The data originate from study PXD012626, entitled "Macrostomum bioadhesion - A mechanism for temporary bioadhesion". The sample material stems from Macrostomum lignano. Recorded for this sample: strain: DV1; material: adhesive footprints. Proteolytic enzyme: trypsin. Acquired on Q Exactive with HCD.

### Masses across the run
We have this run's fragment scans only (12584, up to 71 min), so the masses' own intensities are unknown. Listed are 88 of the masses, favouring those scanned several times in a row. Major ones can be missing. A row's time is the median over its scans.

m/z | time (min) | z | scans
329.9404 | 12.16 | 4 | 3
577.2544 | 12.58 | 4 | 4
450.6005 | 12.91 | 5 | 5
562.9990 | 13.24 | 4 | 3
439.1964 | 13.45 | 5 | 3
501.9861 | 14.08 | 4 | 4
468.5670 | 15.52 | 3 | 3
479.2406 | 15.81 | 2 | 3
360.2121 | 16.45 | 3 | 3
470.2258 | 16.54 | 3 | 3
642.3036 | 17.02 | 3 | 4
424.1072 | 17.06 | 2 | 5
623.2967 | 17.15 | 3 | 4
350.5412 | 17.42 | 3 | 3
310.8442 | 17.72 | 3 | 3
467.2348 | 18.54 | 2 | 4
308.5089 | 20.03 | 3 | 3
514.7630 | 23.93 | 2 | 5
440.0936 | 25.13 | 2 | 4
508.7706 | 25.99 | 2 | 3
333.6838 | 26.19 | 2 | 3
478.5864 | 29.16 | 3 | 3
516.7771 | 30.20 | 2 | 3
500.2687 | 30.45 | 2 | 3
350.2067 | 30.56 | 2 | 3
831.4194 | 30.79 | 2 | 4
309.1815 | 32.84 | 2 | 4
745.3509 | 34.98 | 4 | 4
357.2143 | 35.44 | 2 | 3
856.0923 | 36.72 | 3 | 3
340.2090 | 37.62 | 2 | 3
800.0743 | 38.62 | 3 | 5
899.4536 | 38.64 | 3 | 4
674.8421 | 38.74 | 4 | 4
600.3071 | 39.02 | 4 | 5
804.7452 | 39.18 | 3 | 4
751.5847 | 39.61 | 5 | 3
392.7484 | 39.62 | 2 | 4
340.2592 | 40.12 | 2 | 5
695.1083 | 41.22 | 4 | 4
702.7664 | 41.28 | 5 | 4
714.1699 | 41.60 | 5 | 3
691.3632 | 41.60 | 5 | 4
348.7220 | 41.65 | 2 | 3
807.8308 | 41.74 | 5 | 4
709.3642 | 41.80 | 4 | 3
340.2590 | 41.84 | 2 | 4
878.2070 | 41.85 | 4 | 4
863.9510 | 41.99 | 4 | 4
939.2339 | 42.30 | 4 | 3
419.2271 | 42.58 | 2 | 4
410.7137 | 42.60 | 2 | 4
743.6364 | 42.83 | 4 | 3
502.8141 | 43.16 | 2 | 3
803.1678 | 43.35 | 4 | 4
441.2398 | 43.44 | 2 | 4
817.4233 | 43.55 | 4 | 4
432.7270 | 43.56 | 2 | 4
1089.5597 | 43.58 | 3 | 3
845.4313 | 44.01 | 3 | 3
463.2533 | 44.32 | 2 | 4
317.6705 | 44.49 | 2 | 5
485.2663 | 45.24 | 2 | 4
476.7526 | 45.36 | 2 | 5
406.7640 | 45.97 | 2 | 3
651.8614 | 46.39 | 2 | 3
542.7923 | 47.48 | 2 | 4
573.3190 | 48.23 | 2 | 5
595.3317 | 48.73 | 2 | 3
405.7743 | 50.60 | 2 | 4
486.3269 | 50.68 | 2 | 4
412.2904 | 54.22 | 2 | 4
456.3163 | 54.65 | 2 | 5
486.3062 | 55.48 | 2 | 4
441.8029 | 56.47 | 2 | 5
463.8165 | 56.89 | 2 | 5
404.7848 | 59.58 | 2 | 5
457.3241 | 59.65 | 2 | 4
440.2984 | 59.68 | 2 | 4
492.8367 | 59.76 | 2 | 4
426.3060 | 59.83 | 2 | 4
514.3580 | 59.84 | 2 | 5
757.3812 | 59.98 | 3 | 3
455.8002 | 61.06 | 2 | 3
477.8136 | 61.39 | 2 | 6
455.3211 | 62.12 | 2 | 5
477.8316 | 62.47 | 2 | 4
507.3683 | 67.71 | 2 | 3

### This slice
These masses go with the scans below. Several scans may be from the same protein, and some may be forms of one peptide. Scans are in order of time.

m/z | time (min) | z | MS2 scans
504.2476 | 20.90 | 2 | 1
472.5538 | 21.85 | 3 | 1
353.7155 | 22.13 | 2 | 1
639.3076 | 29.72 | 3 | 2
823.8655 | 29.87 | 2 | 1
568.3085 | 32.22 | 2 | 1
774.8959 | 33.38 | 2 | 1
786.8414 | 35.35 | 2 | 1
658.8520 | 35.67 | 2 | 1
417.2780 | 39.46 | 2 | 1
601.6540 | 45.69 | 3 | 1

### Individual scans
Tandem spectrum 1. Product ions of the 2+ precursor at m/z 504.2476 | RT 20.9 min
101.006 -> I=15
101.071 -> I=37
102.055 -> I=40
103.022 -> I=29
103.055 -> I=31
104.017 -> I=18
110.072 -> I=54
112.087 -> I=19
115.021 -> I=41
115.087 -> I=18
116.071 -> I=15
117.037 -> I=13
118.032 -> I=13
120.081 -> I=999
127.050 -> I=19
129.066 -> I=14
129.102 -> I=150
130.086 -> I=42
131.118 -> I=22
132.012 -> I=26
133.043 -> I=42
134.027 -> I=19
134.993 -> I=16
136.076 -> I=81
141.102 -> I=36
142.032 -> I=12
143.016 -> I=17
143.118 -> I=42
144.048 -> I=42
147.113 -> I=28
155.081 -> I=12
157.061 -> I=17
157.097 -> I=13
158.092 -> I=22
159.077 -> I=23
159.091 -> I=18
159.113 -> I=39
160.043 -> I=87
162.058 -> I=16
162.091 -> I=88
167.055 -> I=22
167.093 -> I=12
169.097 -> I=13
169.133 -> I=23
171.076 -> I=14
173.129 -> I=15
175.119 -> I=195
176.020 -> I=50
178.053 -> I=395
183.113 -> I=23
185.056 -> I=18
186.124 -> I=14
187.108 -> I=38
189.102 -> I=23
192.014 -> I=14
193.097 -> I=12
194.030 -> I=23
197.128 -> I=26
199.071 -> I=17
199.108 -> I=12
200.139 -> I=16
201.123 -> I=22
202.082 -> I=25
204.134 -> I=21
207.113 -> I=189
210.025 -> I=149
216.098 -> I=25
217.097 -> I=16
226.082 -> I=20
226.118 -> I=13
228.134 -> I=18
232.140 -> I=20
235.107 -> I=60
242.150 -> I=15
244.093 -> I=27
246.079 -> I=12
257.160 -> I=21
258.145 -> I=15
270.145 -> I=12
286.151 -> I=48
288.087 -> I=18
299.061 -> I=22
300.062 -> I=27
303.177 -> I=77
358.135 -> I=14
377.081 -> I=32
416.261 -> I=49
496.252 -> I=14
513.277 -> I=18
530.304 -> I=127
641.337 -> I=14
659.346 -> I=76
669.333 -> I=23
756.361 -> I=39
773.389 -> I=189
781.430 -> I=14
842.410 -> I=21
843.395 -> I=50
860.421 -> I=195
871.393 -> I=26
Call: FSNENIQR
Assignment confidence: almost certain, 99%
Fragment ions: 175.119 y1; 303.177 y2; 416.261 y3; 530.304 y4; 659.346 y5; 773.389 y6; 860.421 y7; 235.107 b2; 158.092 y1-NH3; 286.151 y2-NH3; 513.277 y4-NH3; 641.337 y5-H2O; 756.361 y6-NH3; 842.410 y7-H2O; 843.395 y7-NH3; 217.097 b2-H2O; 207.113 a2; 200.139 internal NI-CO; 202.082 internal SN; 216.098 internal NE-CO; 226.082 internal NE-H2O; 228.134 internal NI; 242.150 internal IQ; 244.093 internal NE; 358.135 internal NEN; 101.071 imm Q; 102.055 imm E; 112.087 imm R-NH3; 120.081 imm F

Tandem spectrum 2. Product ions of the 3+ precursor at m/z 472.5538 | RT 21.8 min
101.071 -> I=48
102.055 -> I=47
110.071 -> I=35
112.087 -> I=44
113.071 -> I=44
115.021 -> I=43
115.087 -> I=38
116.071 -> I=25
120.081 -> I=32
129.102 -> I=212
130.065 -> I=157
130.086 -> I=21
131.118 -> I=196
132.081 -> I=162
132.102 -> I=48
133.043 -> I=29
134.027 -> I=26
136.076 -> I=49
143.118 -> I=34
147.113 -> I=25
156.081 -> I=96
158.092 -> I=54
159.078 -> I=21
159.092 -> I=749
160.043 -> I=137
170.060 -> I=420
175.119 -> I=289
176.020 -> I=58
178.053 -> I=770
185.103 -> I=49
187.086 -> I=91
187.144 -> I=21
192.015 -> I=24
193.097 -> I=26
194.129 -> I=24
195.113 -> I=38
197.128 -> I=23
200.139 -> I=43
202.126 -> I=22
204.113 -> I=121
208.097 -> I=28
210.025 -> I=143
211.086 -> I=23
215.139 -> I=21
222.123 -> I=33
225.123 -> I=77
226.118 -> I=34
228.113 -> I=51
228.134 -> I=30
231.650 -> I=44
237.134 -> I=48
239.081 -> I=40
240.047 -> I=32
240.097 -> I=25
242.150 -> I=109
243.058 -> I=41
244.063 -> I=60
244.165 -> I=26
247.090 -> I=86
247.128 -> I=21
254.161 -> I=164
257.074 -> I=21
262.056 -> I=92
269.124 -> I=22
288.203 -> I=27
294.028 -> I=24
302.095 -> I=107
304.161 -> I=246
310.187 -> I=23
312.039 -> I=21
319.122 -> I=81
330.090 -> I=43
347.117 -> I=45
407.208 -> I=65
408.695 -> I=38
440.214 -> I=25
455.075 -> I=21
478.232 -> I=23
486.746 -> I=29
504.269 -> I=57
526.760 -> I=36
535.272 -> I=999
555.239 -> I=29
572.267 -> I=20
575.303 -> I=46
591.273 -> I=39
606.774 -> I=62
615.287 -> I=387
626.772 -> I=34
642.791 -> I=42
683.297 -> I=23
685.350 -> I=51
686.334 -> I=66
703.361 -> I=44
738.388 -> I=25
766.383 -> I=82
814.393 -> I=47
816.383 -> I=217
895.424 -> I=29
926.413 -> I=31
Call: WC[+57.0215]PRPQSAEER
Assignment confidence: almost certain, 99%
Fragment ions: 175.119 y1; 304.161 y2; 591.273 y5; 816.383 y7; 408.695 y7++; 486.746 y8++; 535.272 y9++; 615.287 y10++; 347.117 b2; 158.092 y1-NH3; 478.232 y8-NH3++; 526.760 y9-NH3++; 606.774 y10-NH3++; 319.122 a2; 101.071 imm Q; 102.055 imm E; 112.087 imm R-NH3; 133.043 imm C(cam); 159.092 imm W

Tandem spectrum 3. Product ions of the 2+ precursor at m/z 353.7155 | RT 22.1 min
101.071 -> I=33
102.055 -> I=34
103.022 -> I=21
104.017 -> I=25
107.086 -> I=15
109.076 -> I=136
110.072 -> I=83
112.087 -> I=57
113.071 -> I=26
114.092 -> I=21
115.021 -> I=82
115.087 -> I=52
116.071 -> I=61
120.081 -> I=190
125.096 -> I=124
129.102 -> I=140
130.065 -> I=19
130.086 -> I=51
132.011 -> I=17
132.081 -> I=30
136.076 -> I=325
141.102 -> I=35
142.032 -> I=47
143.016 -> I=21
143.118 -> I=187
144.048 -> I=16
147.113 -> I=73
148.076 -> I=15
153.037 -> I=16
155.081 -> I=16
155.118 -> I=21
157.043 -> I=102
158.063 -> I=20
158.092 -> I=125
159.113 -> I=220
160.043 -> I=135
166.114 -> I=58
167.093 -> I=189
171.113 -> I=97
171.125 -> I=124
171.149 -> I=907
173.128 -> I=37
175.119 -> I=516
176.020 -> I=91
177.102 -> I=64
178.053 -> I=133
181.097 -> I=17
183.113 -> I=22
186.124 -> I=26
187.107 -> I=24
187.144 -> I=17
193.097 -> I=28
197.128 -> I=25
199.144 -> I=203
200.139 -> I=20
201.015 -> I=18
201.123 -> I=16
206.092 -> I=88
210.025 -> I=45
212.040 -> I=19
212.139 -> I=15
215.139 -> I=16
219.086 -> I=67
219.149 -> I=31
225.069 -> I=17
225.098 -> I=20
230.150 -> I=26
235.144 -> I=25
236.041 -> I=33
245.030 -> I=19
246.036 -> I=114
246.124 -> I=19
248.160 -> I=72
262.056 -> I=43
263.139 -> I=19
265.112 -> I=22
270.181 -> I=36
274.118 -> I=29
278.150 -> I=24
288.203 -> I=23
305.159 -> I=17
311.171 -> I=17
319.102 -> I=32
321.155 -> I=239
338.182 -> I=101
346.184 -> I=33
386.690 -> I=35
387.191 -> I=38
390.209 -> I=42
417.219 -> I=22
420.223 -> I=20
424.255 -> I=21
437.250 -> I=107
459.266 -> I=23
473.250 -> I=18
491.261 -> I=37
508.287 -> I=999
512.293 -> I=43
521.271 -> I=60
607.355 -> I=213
Call: unidentified

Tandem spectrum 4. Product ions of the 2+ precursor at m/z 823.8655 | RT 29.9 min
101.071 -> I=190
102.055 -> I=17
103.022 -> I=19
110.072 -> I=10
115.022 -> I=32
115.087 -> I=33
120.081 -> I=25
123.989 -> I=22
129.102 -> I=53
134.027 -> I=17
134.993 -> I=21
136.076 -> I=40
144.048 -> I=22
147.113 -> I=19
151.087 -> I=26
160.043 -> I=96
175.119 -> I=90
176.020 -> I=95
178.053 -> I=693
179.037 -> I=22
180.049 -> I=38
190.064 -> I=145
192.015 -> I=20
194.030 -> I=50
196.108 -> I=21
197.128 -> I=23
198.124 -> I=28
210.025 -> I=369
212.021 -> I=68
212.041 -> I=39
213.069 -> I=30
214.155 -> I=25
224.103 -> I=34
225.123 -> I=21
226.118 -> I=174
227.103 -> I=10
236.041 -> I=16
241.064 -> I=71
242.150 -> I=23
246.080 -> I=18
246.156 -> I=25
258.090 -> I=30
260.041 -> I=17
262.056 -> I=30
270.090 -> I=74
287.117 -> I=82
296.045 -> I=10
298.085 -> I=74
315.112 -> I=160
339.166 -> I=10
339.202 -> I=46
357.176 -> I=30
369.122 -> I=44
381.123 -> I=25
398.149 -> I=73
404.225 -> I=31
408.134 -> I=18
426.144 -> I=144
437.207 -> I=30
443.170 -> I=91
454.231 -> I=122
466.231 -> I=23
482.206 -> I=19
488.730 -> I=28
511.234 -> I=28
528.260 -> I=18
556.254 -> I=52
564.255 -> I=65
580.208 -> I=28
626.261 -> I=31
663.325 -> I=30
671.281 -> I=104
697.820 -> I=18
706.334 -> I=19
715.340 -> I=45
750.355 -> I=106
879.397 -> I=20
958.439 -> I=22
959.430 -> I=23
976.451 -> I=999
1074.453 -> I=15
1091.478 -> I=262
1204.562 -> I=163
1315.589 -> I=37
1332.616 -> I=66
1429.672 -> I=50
Call: [+57.0215]-C[+57.0215]PQLDPESVC[+57.0215]SAAR
Assignment confidence: highly likely, 90%
Fragment ions: 175.119 y1; 246.156 y2; 404.225 y4; 564.255 y5; 663.325 y6; 750.355 y7; 879.397 y8; 976.451 y9; 488.730 y9++; 1091.478 y10; 1204.562 y11; 1332.616 y12; 1429.672 y13; 715.340 y13++; 315.112 b2; 443.170 b3; 556.254 b4; 671.281 b5; 958.439 y9-H2O; 959.430 y9-NH3; 1074.453 y10-NH3; 1315.589 y12-NH3; 706.334 y13-H2O++; 426.144 b3-NH3; 190.064 a1; 287.117 a2; 528.260 a4; 198.124 internal PQ-CO; 214.155 internal QL-CO; 226.118 internal PQ; 227.103 internal PE; 242.150 internal QL; 339.202 internal PQL; 357.176 internal QLD; 454.231 internal PQLD; 101.071 imm Q; 102.055 imm E

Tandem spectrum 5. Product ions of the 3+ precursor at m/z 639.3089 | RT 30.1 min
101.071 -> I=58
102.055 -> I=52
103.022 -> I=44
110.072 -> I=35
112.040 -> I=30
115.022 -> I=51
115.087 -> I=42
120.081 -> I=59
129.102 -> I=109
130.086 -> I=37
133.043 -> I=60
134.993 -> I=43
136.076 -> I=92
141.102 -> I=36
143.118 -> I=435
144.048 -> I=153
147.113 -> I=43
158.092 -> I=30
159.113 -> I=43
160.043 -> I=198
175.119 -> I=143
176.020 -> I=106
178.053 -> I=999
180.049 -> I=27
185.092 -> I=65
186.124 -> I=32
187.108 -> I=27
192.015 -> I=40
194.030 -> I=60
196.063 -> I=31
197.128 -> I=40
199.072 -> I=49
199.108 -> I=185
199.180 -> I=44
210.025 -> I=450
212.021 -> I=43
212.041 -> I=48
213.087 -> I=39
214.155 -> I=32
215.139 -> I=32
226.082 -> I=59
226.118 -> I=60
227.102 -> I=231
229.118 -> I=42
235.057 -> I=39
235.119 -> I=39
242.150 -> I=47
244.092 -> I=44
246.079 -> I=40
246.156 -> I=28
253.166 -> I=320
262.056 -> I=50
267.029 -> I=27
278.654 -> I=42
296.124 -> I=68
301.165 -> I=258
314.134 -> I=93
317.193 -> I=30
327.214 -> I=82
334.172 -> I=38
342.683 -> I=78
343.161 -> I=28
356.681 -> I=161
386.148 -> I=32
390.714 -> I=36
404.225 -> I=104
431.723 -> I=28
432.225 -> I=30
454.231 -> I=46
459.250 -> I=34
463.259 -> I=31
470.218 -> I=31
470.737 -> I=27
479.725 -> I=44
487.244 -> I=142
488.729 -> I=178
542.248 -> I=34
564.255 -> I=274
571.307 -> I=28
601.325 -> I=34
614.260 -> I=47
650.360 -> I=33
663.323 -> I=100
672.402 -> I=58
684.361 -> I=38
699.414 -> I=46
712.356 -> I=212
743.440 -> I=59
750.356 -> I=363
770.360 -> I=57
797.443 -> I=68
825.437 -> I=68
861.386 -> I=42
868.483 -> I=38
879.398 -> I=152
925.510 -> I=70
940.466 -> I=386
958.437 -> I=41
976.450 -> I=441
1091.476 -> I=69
Against scan 4, the neutral mass is about 269.19 Da heavier. Shared peaks include that scan's y4, y5, y6, y7, y8, y9, y9++ and y10. Moved by the same mass: scan 4's b3 to 712.356 (b6 here), b4 to 825.437 (b7 here), b5 to 940.466 (b8 here).
Call: GLRC[+57.0215]PQLDPESVC[+57.0215]SAAR
Assignment confidence: almost certain, 99%
Fragment ions: 175.119 y1; 246.156 y2; 317.193 y3; 404.225 y4; 564.255 y5; 663.323 y6; 750.356 y7; 879.398 y8; 976.450 y9; 488.729 y9++; 1091.476 y10; 327.214 b3; 487.244 b4; 712.356 b6; 356.681 b6++; 825.437 b7; 940.466 b8; 470.737 b8++; 158.092 y1-NH3; 861.386 y8-H2O; 958.437 y9-H2O; 479.725 y9-H2O++; 470.218 b4-NH3; 235.119 b4-H2O++; 143.118 a2; 459.250 a4; 684.361 a6; 797.443 a7; 296.124 internal PES-H2O; 314.134 internal PES; 386.148 internal C[+57.0215]PQ; 454.231 internal PQLD; 542.248 internal RC[+57.0215]PQ; 101.071 imm Q; 102.055 imm E; 133.043 imm C(cam)

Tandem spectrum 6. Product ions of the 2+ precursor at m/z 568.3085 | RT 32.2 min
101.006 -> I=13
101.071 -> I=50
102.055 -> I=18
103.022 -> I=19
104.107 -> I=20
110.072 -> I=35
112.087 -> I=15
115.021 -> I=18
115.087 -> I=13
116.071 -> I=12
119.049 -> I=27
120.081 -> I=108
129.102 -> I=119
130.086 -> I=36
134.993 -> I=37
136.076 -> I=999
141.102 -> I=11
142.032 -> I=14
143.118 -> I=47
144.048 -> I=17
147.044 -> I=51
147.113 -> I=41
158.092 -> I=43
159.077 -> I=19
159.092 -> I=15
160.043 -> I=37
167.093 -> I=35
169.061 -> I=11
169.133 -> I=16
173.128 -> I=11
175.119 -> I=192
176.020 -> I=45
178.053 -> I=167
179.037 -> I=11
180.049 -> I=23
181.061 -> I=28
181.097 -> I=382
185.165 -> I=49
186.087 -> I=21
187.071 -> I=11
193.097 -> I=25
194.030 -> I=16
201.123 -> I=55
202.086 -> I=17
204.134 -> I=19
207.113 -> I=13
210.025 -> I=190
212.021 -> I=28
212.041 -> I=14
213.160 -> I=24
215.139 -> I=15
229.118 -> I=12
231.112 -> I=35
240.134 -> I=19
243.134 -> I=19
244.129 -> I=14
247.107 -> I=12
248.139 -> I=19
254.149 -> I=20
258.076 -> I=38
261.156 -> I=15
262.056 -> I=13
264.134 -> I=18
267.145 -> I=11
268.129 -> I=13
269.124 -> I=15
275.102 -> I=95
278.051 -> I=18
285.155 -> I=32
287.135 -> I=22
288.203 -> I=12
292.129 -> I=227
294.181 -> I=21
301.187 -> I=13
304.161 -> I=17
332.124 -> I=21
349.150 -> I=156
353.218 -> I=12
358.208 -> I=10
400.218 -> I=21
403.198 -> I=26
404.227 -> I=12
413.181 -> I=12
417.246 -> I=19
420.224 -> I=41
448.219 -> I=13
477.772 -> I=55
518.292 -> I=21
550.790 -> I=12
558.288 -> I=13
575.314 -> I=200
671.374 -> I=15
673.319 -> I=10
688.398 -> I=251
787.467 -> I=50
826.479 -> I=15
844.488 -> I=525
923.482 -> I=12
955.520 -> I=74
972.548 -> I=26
Call: YQGVIGTLER
Assignment confidence: almost certain, 99%
Fragment ions: 175.119 y1; 304.161 y2; 417.246 y3; 518.292 y4; 575.314 y5; 688.398 y6; 787.467 y7; 844.488 y8; 972.548 y9; 292.129 b2; 349.150 b3; 448.219 b4; 158.092 y1-NH3; 287.135 y2-NH3; 400.218 y3-NH3; 558.288 y5-NH3; 671.374 y6-NH3; 826.479 y8-H2O; 955.520 y9-NH3; 477.772 y9-H2O++; 275.102 b2-NH3; 332.124 b3-NH3; 264.134 a2; 420.224 a4; 159.077 internal GT; 185.165 internal VI-CO; 186.087 internal QG; 213.160 internal VI; 215.139 internal TL; 243.134 internal LE; 285.155 internal QGV; 101.071 imm Q; 102.055 imm E; 112.087 imm R-NH3; 136.076 imm Y

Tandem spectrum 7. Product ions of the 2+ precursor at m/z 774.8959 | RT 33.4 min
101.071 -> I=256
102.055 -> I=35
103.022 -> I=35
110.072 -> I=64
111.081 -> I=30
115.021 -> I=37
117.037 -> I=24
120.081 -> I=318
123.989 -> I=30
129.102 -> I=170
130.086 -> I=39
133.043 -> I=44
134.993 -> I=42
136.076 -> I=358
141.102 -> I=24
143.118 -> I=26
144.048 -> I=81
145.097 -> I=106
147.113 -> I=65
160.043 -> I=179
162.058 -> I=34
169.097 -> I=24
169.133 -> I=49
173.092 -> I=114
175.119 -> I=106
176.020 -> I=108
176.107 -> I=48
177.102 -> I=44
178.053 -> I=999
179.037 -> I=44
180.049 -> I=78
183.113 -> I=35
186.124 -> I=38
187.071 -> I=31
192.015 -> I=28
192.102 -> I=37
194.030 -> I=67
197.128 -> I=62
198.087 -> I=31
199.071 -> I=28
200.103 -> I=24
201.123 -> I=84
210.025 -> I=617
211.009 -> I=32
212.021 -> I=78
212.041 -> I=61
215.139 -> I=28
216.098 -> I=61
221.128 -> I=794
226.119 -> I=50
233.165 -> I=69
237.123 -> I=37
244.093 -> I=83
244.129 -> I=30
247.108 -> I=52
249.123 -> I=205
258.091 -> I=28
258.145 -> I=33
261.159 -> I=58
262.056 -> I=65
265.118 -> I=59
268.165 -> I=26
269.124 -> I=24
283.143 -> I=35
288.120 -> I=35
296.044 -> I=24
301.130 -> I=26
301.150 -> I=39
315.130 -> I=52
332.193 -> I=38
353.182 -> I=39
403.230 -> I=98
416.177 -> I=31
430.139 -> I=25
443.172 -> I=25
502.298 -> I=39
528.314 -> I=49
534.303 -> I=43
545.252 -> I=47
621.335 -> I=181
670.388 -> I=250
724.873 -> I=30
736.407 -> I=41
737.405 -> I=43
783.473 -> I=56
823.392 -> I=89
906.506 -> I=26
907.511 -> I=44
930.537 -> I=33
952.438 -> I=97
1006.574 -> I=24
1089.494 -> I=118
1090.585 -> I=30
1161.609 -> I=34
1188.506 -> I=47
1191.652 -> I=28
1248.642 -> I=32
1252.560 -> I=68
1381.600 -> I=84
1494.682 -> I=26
Call: TAQSAC[+57.0215]FLPAVGAQK
Assignment confidence: almost certain, 99%
Fragment ions: 147.113 y1; 403.230 y4; 502.298 y5; 670.388 y7; 783.473 y8; 930.537 y9; 1161.609 y11; 1248.642 y12; 173.092 b2; 301.150 b3; 129.102 y1-H2O; 130.086 y1-NH3; 258.145 y2-NH3; 283.143 b3-H2O; 145.097 a2; 101.071 imm Q; 120.081 imm F; 133.043 imm C(cam)
Further peaks fit a co-eluting peptide: TFYTADQIEYHESDSPVYR, charge 3, m/z 774.35; its peaks: 175.119 y1; 249.123 b2; 534.303 y4; 621.335 y5; 823.392 y7; 952.438 y8; 1089.494 y9; 1252.560 y10; 1381.600 y11; 1494.682 y12

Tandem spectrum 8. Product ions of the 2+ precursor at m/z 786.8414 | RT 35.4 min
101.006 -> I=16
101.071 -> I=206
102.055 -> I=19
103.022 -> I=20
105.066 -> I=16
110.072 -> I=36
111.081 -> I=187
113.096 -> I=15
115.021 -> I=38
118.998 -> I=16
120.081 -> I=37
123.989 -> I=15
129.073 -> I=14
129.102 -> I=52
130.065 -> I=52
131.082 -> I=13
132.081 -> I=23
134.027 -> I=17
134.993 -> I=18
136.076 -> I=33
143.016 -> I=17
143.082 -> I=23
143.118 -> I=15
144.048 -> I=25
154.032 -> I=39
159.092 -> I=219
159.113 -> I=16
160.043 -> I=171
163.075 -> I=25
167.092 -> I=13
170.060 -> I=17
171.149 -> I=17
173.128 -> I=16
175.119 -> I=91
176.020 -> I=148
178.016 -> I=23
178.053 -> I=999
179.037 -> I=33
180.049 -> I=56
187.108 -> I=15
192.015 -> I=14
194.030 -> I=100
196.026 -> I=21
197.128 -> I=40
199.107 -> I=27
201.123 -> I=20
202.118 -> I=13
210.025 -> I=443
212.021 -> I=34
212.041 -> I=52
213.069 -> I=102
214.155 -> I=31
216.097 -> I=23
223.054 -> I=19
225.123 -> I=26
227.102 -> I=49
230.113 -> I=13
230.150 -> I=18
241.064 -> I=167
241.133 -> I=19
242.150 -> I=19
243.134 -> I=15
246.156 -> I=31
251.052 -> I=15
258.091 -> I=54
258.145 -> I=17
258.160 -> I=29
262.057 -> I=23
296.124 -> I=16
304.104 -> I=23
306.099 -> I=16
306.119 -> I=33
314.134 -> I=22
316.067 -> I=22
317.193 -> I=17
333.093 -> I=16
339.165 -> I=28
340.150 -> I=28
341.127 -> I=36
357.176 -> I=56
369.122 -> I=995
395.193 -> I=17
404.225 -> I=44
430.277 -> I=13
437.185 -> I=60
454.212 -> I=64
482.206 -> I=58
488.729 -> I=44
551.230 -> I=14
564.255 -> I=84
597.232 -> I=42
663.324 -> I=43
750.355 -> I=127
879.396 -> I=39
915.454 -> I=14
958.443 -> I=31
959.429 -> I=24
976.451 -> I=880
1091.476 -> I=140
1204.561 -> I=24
Against scan 4, this peptide measures about 74.05 Da lighter. The peaks in common include scan 4's y5, y6, y7, y8, y9, y9++, y10 and y11. Moved by the same mass: that scan's b2 to 241.064, b3 to 369.122, b4 to 482.206, b5 to 597.232.
Call: C[+39.9949]PQLDPESVC[+57.0215]SAAR
Assignment confidence: more likely than not, 75%
Fragment ions: 175.119 y1; 246.156 y2; 317.193 y3; 404.225 y4; 564.255 y5; 663.324 y6; 750.355 y7; 879.396 y8; 976.451 y9; 488.729 y9++; 1091.476 y10; 1204.561 y11; 241.064 b2; 369.122 b3; 482.206 b4; 597.232 b5; 958.443 y9-H2O; 959.429 y9-NH3; 223.054 b2-H2O; 213.069 a2; 341.127 a3; 454.212 a4; 143.082 internal AA; 159.113 internal SV-CO; 187.108 internal SV; 199.107 internal PE-CO; 214.155 internal QL-CO; 227.102 internal PE; 230.113 internal SAA; 242.150 internal QL; 296.124 internal PES-H2O; 314.134 internal PES; 357.176 internal QLD; 101.071 imm Q; 102.055 imm E

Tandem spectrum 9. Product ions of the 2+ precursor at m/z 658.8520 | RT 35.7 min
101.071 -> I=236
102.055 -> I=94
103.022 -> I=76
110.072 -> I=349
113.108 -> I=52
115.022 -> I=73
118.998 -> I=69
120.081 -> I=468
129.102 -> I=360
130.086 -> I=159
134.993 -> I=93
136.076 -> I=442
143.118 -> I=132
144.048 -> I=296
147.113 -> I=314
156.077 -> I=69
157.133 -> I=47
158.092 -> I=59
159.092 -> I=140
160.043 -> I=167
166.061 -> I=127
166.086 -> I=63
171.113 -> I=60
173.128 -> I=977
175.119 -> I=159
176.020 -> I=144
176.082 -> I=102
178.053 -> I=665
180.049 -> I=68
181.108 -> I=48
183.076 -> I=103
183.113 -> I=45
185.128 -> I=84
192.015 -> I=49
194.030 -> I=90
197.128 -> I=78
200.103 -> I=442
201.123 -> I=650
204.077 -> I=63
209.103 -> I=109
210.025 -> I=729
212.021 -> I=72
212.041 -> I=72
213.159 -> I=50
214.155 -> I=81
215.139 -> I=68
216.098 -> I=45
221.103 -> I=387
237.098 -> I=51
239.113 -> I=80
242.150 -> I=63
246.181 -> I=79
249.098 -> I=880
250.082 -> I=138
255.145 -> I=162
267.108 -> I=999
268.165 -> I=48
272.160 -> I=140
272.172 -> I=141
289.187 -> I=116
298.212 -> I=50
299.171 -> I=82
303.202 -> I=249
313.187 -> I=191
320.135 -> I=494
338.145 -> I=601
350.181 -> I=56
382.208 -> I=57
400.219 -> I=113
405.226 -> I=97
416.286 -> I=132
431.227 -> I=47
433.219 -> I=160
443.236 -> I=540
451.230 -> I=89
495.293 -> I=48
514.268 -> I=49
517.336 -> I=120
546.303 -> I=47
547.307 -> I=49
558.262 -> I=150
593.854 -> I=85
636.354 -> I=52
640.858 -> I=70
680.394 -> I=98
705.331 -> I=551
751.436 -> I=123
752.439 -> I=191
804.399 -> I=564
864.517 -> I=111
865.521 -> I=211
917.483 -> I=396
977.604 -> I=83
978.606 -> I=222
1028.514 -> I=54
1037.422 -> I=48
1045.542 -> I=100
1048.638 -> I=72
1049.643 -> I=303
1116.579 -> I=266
Call: TVAQLVFDGNPR
Assignment confidence: almost certain, 99%
Fragment ions: 175.119 y1; 272.172 y2; 443.236 y4; 558.262 y5; 705.331 y6; 804.399 y7; 917.483 y8; 1116.579 y10; 201.123 b2; 272.160 b3; 400.219 b4; 158.092 y1-NH3; 255.145 y2-NH3; 514.268 y9-H2O++; 183.113 b2-H2O; 382.208 b4-H2O; 495.293 b5-H2O; 173.128 a2; 299.171 internal VAQ; 313.187 internal AQL; 101.071 imm Q; 120.081 imm F
Further peaks fit a co-eluting peptide: EHALLAYTLGVK, charge 2, m/z 657.87; its peaks: 147.113 y1; 246.181 y2; 267.108 b2; 303.202 y3; 338.145 b3; 416.286 y4; 451.230 b4; 517.336 y5; 680.394 y6; 751.436 y7; 864.517 y8; 977.604 y9; 1048.638 y10

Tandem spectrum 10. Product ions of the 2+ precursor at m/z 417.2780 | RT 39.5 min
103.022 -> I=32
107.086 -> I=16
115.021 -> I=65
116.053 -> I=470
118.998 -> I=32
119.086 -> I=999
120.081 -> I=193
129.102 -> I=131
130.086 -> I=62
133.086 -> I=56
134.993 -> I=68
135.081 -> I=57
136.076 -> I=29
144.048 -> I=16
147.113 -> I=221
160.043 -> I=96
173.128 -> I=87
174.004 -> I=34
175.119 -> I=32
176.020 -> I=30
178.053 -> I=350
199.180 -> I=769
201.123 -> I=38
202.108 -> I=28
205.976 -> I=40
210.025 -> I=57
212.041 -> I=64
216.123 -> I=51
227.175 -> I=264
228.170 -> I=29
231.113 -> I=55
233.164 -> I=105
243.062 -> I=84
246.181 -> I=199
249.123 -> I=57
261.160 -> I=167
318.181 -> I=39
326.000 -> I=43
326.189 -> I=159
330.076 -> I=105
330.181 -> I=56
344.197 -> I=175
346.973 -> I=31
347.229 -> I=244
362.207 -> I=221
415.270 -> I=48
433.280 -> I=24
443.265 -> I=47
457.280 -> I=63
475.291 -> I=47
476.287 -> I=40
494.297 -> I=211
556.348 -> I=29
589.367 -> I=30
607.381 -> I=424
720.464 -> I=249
Call: ILLFTVK
Assignment confidence: almost certain, 98%
Fragment ions: 147.113 y1; 246.181 y2; 347.229 y3; 494.297 y4; 607.381 y5; 720.464 y6; 227.175 b2; 129.102 y1-H2O; 130.086 y1-NH3; 228.170 y2-H2O; 476.287 y4-H2O; 589.367 y5-H2O; 199.180 a2; 344.197 internal LFT-H2O; 362.207 internal LFT; 475.291 internal LLFT; 120.081 imm F

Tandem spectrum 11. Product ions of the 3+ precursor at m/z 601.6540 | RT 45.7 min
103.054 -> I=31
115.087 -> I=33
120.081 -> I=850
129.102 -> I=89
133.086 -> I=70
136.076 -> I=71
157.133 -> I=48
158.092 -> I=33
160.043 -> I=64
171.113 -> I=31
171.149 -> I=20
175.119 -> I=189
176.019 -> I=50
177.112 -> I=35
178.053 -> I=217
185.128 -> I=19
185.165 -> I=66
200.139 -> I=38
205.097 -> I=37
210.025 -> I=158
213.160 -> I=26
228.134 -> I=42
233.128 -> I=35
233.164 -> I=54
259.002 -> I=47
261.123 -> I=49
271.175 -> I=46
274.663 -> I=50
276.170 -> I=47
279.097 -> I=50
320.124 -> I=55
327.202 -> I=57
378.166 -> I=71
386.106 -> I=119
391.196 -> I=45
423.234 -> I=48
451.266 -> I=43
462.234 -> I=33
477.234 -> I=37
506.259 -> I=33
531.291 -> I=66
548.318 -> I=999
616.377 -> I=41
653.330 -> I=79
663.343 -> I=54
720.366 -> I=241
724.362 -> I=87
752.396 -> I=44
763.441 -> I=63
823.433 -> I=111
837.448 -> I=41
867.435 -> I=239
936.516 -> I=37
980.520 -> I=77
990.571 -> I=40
Call: FKDYVVALFGDPYIR
Assignment confidence: almost certain, 99%
Fragment ions: 175.119 y1; 451.266 y3; 548.318 y4; 274.663 y4++; 663.343 y5; 720.366 y6; 867.435 y7; 980.520 y8; 276.170 b2; 391.196 b3; 653.330 b5; 752.396 b6; 823.433 b7; 936.516 b8; 158.092 y1-NH3; 271.175 y2-NH3; 531.291 y4-NH3; 157.133 internal AL-CO; 171.113 internal VA; 185.128 internal AL; 205.097 internal FG; 233.128 internal PY-CO; 261.123 internal PY; 279.097 internal DY; 320.124 internal FGD; 378.166 internal DYV; 477.234 internal DYVV; 506.259 internal KDYV; 120.081 imm F; 136.076 imm Y
Further peaks fit a co-eluting peptide: VLNLFAVTGIR, charge 2, m/z 601.87; its peaks: 213.160 b2; 327.202 b3; 616.377 y6; 763.441 y7; 990.571 y9

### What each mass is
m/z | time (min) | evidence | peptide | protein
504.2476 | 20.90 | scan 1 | FSNENIQR | Tektin (A0A1I8GGS5)
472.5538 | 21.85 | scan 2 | WC[+57.0215]PRPQSAEER | Uncharacterized protein (A0A267GUP2)
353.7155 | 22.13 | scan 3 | unassigned | -
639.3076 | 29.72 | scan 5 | GLRC[+57.0215]PQLDPESVC[+57.0215]SAAR | Uncharacterized protein (A0A267GUP2)
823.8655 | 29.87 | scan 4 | [+57.0215]-C[+57.0215]PQLDPESVC[+57.0215]SAAR | Uncharacterized protein (A0A267GUP2)
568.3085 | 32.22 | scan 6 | YQGVIGTLER | Large ribosomal subunit protein uL13 (A0A1I8IJI0)
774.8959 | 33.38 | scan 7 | TAQSAC[+57.0215]FLPAVGAQK | Tektin (A0A1I8GGS5)
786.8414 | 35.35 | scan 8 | C[+39.9949]PQLDPESVC[+57.0215]SAAR (uncertain) | Uncharacterized protein (A0A267GUP2), if the peptide is right
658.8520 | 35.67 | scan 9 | TVAQLVFDGNPR | Amine oxidase (A0A1I8H7U4)
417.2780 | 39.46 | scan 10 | ILLFTVK | Amine oxidase (A0A1I8H7U4)
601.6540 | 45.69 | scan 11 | FKDYVVALFGDPYIR | VWFA domain-containing protein (A0A267GJ37)

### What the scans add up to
- Scans 1 and 7: 2 peptides of Tektin (A0A1I8GGS5). These scans cover residues 179-193 and 462-469 of its 647 residues.
- Scans 2, 4 and 5: 3 peptides of Uncharacterized protein (BOX15_Mlig004023g2, A0A267GUP2). These scans cover residues 19-35 and 61-71 of its 158 residues. Scan 8 may belong here too.
- Scans 9 and 10: 2 peptides of Amine oxidase (A0A1I8H7U4). These scans cover residues 273-284 and 413-419 of its 598 residues.